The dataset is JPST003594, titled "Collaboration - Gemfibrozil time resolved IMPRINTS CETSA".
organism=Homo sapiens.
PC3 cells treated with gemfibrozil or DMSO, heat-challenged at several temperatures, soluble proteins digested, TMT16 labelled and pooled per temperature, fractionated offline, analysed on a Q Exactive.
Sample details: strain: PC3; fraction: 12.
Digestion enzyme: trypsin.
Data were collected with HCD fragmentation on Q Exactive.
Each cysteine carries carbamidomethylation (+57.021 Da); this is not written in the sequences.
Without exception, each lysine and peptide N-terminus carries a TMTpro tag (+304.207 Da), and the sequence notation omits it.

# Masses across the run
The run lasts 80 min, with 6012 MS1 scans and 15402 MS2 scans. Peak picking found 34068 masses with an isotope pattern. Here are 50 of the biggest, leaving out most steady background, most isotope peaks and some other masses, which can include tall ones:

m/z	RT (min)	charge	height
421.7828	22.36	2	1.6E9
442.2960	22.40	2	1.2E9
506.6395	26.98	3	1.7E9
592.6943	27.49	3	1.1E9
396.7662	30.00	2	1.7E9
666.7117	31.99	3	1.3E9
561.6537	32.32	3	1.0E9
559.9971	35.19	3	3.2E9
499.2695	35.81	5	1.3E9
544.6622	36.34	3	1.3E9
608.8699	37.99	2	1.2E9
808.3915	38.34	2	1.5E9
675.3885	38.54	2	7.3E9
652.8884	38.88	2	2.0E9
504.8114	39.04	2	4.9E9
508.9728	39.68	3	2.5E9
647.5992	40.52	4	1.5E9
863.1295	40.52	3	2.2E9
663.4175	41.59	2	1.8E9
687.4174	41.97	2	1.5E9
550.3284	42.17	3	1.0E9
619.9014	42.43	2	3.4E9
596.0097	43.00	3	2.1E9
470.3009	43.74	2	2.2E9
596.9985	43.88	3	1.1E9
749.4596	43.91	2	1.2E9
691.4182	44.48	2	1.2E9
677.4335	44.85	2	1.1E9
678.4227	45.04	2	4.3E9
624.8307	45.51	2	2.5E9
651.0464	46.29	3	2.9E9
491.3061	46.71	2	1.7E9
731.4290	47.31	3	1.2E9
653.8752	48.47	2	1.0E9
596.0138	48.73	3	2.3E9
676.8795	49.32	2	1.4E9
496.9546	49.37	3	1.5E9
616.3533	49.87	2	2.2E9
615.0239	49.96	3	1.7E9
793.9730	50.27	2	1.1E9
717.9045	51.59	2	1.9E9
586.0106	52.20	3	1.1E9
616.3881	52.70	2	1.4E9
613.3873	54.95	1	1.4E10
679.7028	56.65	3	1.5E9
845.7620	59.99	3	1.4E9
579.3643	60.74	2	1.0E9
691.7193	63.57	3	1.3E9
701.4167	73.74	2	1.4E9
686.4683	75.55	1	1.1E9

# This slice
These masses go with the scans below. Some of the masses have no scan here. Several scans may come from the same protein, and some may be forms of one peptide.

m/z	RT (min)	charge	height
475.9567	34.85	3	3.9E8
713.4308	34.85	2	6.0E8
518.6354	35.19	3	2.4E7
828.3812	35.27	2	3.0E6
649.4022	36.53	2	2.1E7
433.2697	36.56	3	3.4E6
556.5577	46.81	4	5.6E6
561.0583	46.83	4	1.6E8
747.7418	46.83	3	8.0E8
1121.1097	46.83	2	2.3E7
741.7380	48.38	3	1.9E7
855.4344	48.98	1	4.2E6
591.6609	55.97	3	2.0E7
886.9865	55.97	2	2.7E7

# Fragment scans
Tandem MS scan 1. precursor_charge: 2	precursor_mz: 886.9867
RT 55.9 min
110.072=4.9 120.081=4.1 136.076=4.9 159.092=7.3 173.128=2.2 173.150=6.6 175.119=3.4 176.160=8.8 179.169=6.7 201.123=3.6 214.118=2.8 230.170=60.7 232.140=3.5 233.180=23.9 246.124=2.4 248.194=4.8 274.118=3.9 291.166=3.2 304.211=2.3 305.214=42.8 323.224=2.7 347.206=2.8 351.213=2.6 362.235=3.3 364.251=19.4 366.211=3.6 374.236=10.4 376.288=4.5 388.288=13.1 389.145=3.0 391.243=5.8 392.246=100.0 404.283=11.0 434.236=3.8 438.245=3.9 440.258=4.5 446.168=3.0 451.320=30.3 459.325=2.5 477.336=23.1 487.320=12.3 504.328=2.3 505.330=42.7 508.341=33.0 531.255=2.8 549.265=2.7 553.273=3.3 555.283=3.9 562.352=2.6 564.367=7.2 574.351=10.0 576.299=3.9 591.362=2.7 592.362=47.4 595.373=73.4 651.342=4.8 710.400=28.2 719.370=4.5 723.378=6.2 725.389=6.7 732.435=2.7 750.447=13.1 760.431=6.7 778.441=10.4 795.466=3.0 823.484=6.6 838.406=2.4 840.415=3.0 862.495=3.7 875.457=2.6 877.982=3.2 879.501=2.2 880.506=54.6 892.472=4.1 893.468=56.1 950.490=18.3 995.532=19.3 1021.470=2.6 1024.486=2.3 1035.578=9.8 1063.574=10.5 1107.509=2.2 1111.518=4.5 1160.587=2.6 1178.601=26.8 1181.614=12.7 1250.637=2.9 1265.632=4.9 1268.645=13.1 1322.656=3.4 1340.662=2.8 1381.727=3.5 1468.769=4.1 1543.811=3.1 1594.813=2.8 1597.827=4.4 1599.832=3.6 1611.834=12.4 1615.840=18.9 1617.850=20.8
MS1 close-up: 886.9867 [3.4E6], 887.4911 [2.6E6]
Potential peptides:
#1 SISWDGLDSGK (confidence 99%)
Source protein: Phosphatidylethanolamine-binding protein 1 (PEBP1, P30086)
Peaks accounted for:
b1 392.246
y3 595.373
b5 893.468
y6 880.506
b3 592.362
tag ion 305.214
b2 505.330
y2 508.341
y1 451.320
y4 710.400
b8 1178.601
a2 477.336
a1 364.251
y7 995.532
b6 950.490
a4 750.447
y9 1268.645
y8 1181.614
b2-H2O 487.320
b7 1063.574
b4 778.441
b3-H2O 574.351
a7 1035.578
imm W 159.092
a3 564.367
b4-H2O 760.431
y5 823.484
b9 1265.632
internal SW 274.118
y6-H2O 862.495
internal IS 201.123
y10 1381.727
b10 1322.656
precursor-H2O++ 877.982
internal SWDG 446.168
internal SWD 389.145
y9-H2O 1250.637
b5-H2O 875.457
b8-H2O 1160.587
internal SW-CO 246.124
internal IS-CO 173.128

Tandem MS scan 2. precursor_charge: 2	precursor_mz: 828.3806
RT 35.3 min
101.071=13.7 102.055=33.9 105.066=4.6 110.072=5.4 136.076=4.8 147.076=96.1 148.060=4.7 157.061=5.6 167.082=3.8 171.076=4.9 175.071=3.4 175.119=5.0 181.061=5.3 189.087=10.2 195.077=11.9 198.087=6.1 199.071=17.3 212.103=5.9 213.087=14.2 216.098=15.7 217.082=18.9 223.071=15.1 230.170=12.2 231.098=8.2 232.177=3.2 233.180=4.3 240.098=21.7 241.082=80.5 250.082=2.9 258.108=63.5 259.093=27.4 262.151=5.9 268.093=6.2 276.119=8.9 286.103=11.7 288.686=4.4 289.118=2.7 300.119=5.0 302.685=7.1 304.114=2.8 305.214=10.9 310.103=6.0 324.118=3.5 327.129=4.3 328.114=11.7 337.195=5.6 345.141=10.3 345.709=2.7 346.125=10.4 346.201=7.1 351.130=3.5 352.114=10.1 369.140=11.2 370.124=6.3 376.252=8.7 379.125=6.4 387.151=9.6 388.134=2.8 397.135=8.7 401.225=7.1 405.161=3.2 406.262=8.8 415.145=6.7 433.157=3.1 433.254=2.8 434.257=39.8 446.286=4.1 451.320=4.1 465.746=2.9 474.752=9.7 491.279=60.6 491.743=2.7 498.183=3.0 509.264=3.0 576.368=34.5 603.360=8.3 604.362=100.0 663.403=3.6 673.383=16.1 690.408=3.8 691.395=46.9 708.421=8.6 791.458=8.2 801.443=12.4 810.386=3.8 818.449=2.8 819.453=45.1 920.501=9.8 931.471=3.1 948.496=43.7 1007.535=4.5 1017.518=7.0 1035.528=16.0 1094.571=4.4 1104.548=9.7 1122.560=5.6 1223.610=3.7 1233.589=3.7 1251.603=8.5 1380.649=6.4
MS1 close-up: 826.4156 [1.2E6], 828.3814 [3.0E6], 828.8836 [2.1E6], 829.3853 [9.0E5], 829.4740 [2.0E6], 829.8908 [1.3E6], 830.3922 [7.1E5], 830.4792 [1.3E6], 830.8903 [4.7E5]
Potential peptides:
#1 EGISQESSEEEQ (confidence 99%)
Source protein: High mobility group protein HMG-I/HMG-Y (HMGA1, P17096)
Peaks accounted for:
b3 604.362
y1 147.076
y2-H2O 258.108
b2 491.279
b4 691.395
b5 819.453
b6 948.496
b1 434.257
a3 576.368
imm E 102.055
y2-NH3 259.093
internal ES 217.082
internal ES-H2O 199.071
b4-H2O 673.383
b7 1035.528
internal SQ 216.098
imm Q 101.071
b5-H2O 801.443
internal SEE-H2O 328.114
internal ESS-H2O 286.103
tag ion 305.214
internal SEE 346.125
internal SQE 345.141
internal ES-CO 189.087
a6 920.501
b8-H2O 1104.548
y3-H2O 387.151
y2 276.119
a1 406.262
b9 1251.603
a5 791.458
b7-H2O 1017.518
b10 1380.649
internal SQ-H2O 198.087
internal SS-H2O 157.061
b8 1122.560
a7 1007.535
a8 1094.571
internal SQE-H2O 327.129
b9-H2O 1233.589
a9 1223.610
a4 663.403
internal SS 175.071
y3 405.161
internal ESSE 433.157
b6-NH3 931.471
y3-NH3 388.134
internal ESS 304.114

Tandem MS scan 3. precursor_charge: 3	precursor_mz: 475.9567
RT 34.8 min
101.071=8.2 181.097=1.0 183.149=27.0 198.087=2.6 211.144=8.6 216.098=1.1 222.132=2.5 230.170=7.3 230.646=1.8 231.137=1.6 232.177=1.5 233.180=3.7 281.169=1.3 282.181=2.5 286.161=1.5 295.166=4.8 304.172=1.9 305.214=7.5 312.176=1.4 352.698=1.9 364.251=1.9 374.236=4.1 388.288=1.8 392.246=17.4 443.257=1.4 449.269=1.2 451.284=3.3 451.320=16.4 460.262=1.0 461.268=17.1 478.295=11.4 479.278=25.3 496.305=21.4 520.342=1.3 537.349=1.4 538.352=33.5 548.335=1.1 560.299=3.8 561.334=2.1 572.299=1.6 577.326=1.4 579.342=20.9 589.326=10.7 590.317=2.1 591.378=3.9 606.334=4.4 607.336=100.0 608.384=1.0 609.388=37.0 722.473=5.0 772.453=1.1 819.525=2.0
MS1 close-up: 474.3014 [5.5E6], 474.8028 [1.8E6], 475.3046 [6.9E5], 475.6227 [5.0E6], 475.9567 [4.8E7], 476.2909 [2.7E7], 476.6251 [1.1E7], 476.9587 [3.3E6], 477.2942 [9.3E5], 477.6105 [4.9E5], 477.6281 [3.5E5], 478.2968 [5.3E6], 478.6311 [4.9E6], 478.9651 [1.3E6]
Potential peptides:
#1 SSQPLASK (confidence 99%)
Source protein: High mobility group protein HMG-I/HMG-Y (HMGA1, P17096)
Peaks accounted for:
b3 607.336
y3 609.388
y2 538.352
internal PL-CO 183.149
b2 479.278
a3 579.342
b1 392.246
b2-H2O 461.268
y1 451.320
b3-H2O 589.326
internal PL 211.144
imm Q 101.071
tag ion 305.214
y4 722.473
y3-H2O 591.378
a2 451.284
internal SQ-H2O 198.087
internal PLA 282.181
y5 819.525
a1 364.251
y2-H2O 520.342
internal SQ 216.098

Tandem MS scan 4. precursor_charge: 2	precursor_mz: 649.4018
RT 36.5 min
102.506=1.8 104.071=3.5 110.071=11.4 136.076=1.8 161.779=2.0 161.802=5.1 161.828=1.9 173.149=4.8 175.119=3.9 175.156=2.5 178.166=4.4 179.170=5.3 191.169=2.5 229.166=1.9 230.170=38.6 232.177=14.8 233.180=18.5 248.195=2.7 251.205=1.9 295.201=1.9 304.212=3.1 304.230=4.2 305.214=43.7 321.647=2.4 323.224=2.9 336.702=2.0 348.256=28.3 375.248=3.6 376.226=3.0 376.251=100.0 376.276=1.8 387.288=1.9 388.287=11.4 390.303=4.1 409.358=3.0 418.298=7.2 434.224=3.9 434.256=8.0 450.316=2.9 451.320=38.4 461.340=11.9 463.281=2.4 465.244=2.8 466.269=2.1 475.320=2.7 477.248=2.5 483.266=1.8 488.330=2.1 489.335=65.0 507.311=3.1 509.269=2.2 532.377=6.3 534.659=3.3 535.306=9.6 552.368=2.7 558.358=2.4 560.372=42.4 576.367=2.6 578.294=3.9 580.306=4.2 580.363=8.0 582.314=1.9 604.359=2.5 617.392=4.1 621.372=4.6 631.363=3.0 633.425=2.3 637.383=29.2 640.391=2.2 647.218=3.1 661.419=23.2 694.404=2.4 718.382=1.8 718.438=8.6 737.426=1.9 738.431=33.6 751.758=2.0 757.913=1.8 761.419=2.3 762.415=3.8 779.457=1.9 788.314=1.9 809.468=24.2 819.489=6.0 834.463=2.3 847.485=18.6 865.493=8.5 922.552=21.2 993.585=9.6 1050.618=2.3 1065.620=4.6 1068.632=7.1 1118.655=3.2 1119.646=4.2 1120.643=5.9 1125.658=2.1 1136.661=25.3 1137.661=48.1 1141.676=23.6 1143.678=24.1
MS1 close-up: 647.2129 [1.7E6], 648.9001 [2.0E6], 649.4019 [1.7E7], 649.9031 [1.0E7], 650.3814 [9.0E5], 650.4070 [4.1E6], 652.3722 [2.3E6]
Potential peptides:
#1 ALATGEK (confidence 50%)
#2 ALTAGEK (confidence 25%)
#3 something unlisted (confidence 25%)
Fragments explained for the leading candidate:
b1 376.251
b2 489.335
tag ion 305.214
b3 560.372
y1 451.320
y4 738.431
y3 637.383
a1 348.256
y5 809.468
b4 661.419
y6 922.552
b6 847.485
a2 461.340
b5 718.438
y2 580.363
a3 532.377
a6 819.489
a4 633.425
precursor-H2O++ 640.391

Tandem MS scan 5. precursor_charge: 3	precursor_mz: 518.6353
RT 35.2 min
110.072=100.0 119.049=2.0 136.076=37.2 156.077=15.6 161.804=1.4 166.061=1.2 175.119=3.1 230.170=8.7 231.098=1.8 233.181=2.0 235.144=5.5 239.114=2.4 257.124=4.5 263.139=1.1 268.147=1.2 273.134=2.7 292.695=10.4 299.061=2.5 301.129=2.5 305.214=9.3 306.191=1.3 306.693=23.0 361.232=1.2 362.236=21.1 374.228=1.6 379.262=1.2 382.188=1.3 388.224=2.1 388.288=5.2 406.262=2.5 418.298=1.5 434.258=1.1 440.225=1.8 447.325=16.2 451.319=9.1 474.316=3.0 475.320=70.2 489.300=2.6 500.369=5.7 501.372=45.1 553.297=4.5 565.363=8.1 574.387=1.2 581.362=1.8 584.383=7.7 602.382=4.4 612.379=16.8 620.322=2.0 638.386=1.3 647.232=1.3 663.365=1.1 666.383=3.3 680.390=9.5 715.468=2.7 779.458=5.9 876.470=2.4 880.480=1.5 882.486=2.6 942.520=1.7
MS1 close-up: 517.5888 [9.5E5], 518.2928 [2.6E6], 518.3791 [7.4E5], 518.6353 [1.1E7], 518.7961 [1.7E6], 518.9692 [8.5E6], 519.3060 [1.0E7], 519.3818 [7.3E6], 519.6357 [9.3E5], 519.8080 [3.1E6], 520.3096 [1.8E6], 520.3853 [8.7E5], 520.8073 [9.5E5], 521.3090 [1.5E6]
Potential peptides:
#1 GLHYVDNK (confidence 99%)
Source protein: Ezrin (EZR, P15311)
Peaks accounted for:
imm H 110.072
b2 475.320
imm Y 136.076
b3++ 306.693
b1 362.236
b3 612.379
a2 447.325
y3 680.390
tag ion 305.214
y1 451.319
y2 565.363
a3 584.383
y4 779.458
internal YV-CO 235.144
internal HY-CO 273.134
internal HY 301.129
b4++ 388.224
y5 942.520
y3-NH3 663.365
internal YV 263.139

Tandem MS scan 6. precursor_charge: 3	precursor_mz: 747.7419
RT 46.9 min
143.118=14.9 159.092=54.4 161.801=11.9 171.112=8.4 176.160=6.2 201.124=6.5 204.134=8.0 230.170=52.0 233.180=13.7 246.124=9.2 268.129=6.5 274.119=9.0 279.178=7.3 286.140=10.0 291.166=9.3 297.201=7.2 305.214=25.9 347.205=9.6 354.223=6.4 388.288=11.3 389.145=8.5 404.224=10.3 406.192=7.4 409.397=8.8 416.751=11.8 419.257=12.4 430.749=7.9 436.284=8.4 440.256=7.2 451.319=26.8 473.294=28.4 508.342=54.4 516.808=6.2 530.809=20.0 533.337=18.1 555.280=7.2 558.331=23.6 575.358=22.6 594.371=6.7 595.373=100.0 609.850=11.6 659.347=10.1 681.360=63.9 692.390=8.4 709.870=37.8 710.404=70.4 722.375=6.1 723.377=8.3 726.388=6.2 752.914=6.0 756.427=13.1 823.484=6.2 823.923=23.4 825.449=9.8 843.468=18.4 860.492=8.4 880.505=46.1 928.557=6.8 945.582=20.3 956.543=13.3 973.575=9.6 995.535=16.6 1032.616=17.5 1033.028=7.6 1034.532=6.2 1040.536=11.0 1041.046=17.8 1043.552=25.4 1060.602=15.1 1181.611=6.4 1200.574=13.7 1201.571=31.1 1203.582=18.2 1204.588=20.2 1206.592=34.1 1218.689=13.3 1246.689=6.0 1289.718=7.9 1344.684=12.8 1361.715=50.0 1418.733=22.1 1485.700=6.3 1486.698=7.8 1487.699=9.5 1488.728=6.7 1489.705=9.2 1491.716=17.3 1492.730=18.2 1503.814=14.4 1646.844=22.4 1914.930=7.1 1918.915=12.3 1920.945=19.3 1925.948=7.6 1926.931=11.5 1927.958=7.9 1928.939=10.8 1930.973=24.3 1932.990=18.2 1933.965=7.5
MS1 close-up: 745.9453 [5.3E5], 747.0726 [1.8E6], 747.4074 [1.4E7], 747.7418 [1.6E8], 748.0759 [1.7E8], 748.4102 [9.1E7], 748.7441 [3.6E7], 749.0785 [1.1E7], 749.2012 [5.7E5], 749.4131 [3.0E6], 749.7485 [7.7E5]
Relative to scan 1, this peptide measures about 468.25 Da heavier. Shared peaks include that scan's y1, y2, y3, y4, y5, y6, y7 and y8. Shifted by that mass: that scan's b1 to 860.492 (b5 here), b2 to 973.575 (b6 here), b3 to 1060.602 (b7 here), b4 to 1246.689 (b8 here), b5 to 1361.715 (b9 here).
Potential peptides:
#1 NRPTSISWDGLDSGK (confidence 99%)
Source protein: Phosphatidylethanolamine-binding protein 1 (PEBP1, P30086)
Peaks accounted for:
y3 595.373
y4 710.404
b9++ 681.360
imm W 159.092
y2 508.342
b9 1361.715
y6 880.505
b10++ 709.870
y1 451.319
tag ion 305.214
b2-NH3 558.331
b12++ 823.923
b2 575.358
b12 1646.844
b10 1418.733
a6 945.582
b7++ 530.809
b5-NH3 843.468
a7 1032.616
y7 995.535
b7 1060.602
internal GL-CO 143.118
b6-NH3 956.543
a8 1218.689
b4-NH3 756.427
b9-NH3 1344.684
b1 419.257
internal PTS 286.140
b6 973.575
internal SW-CO 246.124
internal SW 274.119
internal SWD 389.145
internal GL 171.112
b5 860.492
y4-H2O 692.390
b5++ 430.749
b2-H2O++ 279.178
internal SI 201.124
internal PTS-H2O 268.129
y8 1181.611
y5 823.484
b8 1246.689

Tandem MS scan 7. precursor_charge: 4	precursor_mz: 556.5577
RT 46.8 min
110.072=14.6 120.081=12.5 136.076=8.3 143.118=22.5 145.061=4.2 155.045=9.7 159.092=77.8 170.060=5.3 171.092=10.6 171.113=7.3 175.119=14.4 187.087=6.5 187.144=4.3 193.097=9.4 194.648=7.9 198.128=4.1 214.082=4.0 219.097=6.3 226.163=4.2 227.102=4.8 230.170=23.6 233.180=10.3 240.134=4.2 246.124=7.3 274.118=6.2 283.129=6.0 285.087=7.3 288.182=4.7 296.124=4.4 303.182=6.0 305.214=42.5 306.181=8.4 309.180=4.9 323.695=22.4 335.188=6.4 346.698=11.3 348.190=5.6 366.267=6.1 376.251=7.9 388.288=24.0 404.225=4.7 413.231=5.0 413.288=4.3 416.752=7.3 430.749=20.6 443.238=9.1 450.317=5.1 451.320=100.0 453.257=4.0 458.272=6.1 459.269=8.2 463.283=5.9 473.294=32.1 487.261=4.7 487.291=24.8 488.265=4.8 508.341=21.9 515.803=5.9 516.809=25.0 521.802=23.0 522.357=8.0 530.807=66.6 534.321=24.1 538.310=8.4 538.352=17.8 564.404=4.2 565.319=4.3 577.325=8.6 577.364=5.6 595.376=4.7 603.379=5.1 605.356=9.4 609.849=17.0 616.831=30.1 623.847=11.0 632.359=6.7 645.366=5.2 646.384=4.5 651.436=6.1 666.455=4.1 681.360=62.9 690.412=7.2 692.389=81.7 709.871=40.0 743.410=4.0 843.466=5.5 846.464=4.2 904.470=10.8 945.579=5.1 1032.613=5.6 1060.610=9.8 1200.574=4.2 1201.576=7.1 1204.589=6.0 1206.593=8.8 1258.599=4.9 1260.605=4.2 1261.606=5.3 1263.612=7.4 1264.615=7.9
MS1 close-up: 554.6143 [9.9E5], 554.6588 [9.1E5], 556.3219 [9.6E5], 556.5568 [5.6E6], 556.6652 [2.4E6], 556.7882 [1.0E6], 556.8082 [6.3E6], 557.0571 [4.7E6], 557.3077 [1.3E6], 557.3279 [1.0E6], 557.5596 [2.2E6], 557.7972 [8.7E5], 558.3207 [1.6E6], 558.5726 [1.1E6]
Relative to scan 6, this peptide measures about 18.00 Da lighter. The peaks in common include scan 6's b5++, b7, b7++, b9++, b10++, y1, y2 and y3. Moved by the same mass: scan 6's y4 to 692.389.
Potential peptides:
#1 NRPTSISWDGLD[-18.0106]SGK (confidence 65%)
#2 NRPTSISWDGLDS[-18.0106]GK (confidence 25%)
Source protein: Phosphatidylethanolamine-binding protein 1 (PEBP1, P30086)
Fragments explained for the leading candidate:
y1 451.320
y4 692.389
imm W 159.092
b7++ 530.807
b9++ 681.360
tag ion 305.214
b10++ 709.871
b6++ 487.291
b7-H2O++ 521.802
internal GL-CO 143.118
y2 508.341
b5++ 430.749
y4++ 346.698
b8++ 623.847
b7 1060.610
internal GL 171.113
internal SW-CO 246.124
internal SW 274.118
a7 1032.613
y3-H2O 577.364
b5-NH3 843.466
b2++ 288.182
y3 595.376
internal SG 145.061
y1++ 226.163

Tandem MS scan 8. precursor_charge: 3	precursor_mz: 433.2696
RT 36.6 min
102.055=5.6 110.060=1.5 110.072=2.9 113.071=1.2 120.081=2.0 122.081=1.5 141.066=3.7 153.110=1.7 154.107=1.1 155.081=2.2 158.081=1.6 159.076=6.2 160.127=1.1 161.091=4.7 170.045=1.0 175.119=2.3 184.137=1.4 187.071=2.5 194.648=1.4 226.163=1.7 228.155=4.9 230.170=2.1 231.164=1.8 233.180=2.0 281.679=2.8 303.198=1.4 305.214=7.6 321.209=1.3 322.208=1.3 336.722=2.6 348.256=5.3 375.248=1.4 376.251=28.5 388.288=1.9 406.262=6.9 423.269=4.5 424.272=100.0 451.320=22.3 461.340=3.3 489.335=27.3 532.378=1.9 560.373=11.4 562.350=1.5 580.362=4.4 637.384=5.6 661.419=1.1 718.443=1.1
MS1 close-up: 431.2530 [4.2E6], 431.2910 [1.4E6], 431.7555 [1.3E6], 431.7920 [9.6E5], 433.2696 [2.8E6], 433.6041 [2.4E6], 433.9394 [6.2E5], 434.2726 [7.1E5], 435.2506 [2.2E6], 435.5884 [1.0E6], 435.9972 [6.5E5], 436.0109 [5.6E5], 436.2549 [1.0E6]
Potential peptides:
#1 ALTAGEK (confidence 95%)
Source protein: Guanylate-binding protein 7 (GBP7, Q8N8V2) (or a close relative)
Peaks accounted for:
b1 376.251
b2 489.335
y1 451.320
tag ion 305.214
imm E 102.055
y3 637.384
a1 348.256
y2 580.362
a2 461.340
y2-H2O++ 281.679
y1++ 226.163
y2-H2O 562.350
b5 718.443
b4 661.419

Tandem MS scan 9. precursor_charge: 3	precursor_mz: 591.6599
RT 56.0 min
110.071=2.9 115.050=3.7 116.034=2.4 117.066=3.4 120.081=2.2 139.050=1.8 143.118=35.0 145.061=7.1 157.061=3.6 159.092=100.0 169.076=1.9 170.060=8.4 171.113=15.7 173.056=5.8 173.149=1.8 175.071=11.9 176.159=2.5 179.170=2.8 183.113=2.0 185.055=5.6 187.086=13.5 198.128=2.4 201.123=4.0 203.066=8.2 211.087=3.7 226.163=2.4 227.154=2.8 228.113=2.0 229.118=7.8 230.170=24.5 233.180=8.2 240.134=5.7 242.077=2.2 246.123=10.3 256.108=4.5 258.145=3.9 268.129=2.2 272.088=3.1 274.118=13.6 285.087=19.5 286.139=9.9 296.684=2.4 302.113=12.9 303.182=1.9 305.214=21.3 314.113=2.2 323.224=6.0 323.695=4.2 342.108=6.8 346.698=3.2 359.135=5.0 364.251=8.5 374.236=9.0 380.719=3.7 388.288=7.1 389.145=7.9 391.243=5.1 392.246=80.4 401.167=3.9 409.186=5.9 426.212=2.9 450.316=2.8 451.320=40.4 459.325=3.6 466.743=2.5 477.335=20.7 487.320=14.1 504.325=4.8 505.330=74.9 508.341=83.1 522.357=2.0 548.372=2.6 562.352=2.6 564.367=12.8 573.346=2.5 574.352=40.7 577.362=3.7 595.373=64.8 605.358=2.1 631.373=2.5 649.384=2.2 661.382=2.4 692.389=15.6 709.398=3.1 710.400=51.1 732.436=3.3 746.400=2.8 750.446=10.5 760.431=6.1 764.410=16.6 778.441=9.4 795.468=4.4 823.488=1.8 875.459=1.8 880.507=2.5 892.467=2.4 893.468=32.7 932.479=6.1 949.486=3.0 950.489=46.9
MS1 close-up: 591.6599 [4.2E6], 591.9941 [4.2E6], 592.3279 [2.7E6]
The same neutral mass as scan 1, at another charge and at about the same time. Shared peaks include that scan's b5, b6, y1, y2, y3, y4, y5 and y6.
Potential peptides:
#1 SISWDGLDSGK (confidence 99%)
Source protein: Phosphatidylethanolamine-binding protein 1 (PEBP1, P30086)
Peaks accounted for:
imm W 159.092
y2 508.341
b1 392.246
b2 505.330
y3 595.373
y4 710.400
b6 950.489
b3-H2O 574.352
y1 451.320
internal GL-CO 143.118
b5 893.468
tag ion 305.214
a2 477.335
internal GL 171.113
y4-H2O 692.389
b2-H2O 487.320
internal SW 274.118
internal WD 302.113
a3 564.367
internal DS-CO 175.071
a4 750.446
internal SW-CO 246.123
internal DGL 286.139
b4 778.441
a1 364.251
internal DS 203.066
internal SWD 389.145
internal LD 229.118
internal SG 145.061
b6-H2O 932.479
b4-H2O 760.431
internal DG 173.056
internal DS-H2O 185.055
internal WDG 359.135
internal SW-H2O 256.108
internal IS 201.123
internal DGLD 401.167
y3-H2O 577.362
internal SG-CO 117.066
y4-H2O++ 346.698
y6 880.507
y1++ 226.163
internal IS-H2O 183.113
b5-H2O 875.459
y5 823.488

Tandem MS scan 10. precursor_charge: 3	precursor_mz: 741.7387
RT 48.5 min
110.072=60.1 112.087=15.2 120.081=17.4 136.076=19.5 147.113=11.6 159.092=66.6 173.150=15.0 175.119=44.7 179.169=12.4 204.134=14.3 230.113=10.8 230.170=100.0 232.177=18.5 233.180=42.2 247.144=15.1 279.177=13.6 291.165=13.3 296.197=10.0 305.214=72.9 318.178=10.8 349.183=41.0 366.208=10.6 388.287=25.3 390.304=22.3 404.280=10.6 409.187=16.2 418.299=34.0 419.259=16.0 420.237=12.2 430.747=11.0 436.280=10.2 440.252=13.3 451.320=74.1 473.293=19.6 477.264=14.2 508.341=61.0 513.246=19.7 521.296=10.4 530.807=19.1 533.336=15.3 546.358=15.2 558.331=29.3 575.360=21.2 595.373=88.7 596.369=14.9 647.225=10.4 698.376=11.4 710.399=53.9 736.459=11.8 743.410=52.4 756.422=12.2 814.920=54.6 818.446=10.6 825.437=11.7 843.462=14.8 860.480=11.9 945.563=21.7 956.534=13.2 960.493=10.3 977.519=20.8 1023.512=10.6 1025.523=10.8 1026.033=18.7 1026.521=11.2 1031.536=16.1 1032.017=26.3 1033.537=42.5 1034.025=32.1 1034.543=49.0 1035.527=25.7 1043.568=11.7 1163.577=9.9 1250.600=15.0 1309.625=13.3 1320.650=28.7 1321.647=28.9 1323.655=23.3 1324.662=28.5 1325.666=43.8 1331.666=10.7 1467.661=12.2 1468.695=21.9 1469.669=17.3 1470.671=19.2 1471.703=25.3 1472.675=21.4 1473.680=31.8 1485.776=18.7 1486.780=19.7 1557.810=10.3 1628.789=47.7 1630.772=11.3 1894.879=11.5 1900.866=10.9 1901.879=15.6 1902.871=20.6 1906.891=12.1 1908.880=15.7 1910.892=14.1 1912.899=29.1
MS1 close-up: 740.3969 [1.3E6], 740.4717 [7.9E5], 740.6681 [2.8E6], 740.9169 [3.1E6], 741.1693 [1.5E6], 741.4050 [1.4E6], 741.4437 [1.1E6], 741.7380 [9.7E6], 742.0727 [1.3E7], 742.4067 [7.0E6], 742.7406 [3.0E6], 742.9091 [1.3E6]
Against scan 6, this peptide measures about 18.01 Da lighter. Shared peaks include that scan's b1, b2, b5++, b7++, y1, y2, y3 and y4. Moved by the same mass, divided by the ion's charge: that scan's b12++ to 814.920, y7 to 977.519.
Potential peptides:
#1 NRPTSISWD[-18.0106]GLDSGK (confidence 85%)
#2 something unlisted (confidence 15%)
Source protein: Phosphatidylethanolamine-binding protein 1 (PEBP1, P30086)
Peaks accounted for:
y3 595.373
y1 451.320
tag ion 305.214
imm W 159.092
y2 508.341
b12++ 814.920
y4 710.399
b2-NH3 558.331
b2 575.360
y7 977.519
b7++ 530.807
b1 419.259
imm R-NH3 112.087
b5-NH3 843.462
b2-H2O++ 279.177
b5++ 430.747
y7-NH3 960.493

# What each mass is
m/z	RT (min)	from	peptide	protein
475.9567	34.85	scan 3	SSQPLASK	HMGA1
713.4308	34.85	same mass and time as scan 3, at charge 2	SSQPLASK	HMGA1
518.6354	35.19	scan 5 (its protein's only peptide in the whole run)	GLHYVDNK	EZR (rests on one peptide)
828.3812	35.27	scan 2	EGISQESSEEEQ	HMGA1
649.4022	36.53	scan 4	ALATGEK (uncertain)	-
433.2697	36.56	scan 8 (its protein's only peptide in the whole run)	ALTAGEK	GBP7 (or a close relative) (rests on one peptide)
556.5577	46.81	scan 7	NRPTSISWDGLD[-18.0106]SGK (site uncertain)	PEBP1
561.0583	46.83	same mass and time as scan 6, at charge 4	NRPTSISWDGLDSGK	PEBP1
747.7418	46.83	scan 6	NRPTSISWDGLDSGK	PEBP1
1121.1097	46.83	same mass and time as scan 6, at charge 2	NRPTSISWDGLDSGK	PEBP1
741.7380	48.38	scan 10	NRPTSISWD[-18.0106]GLDSGK	PEBP1
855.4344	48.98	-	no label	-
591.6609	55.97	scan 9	SISWDGLDSGK	PEBP1
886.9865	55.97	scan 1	SISWDGLDSGK	PEBP1

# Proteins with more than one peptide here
- Scans 1, 6, 7, 9 and 10: 2 peptides of Phosphatidylethanolamine-binding protein 1 (PEBP1, P30086). These scans cover residues 48-62 of its 187 residues.
- Scans 2 and 3: 2 peptides of High mobility group protein HMG-I/HMG-Y (HMGA1, P17096). These scans cover residues 8-15 and 96-107 of its 107 residues.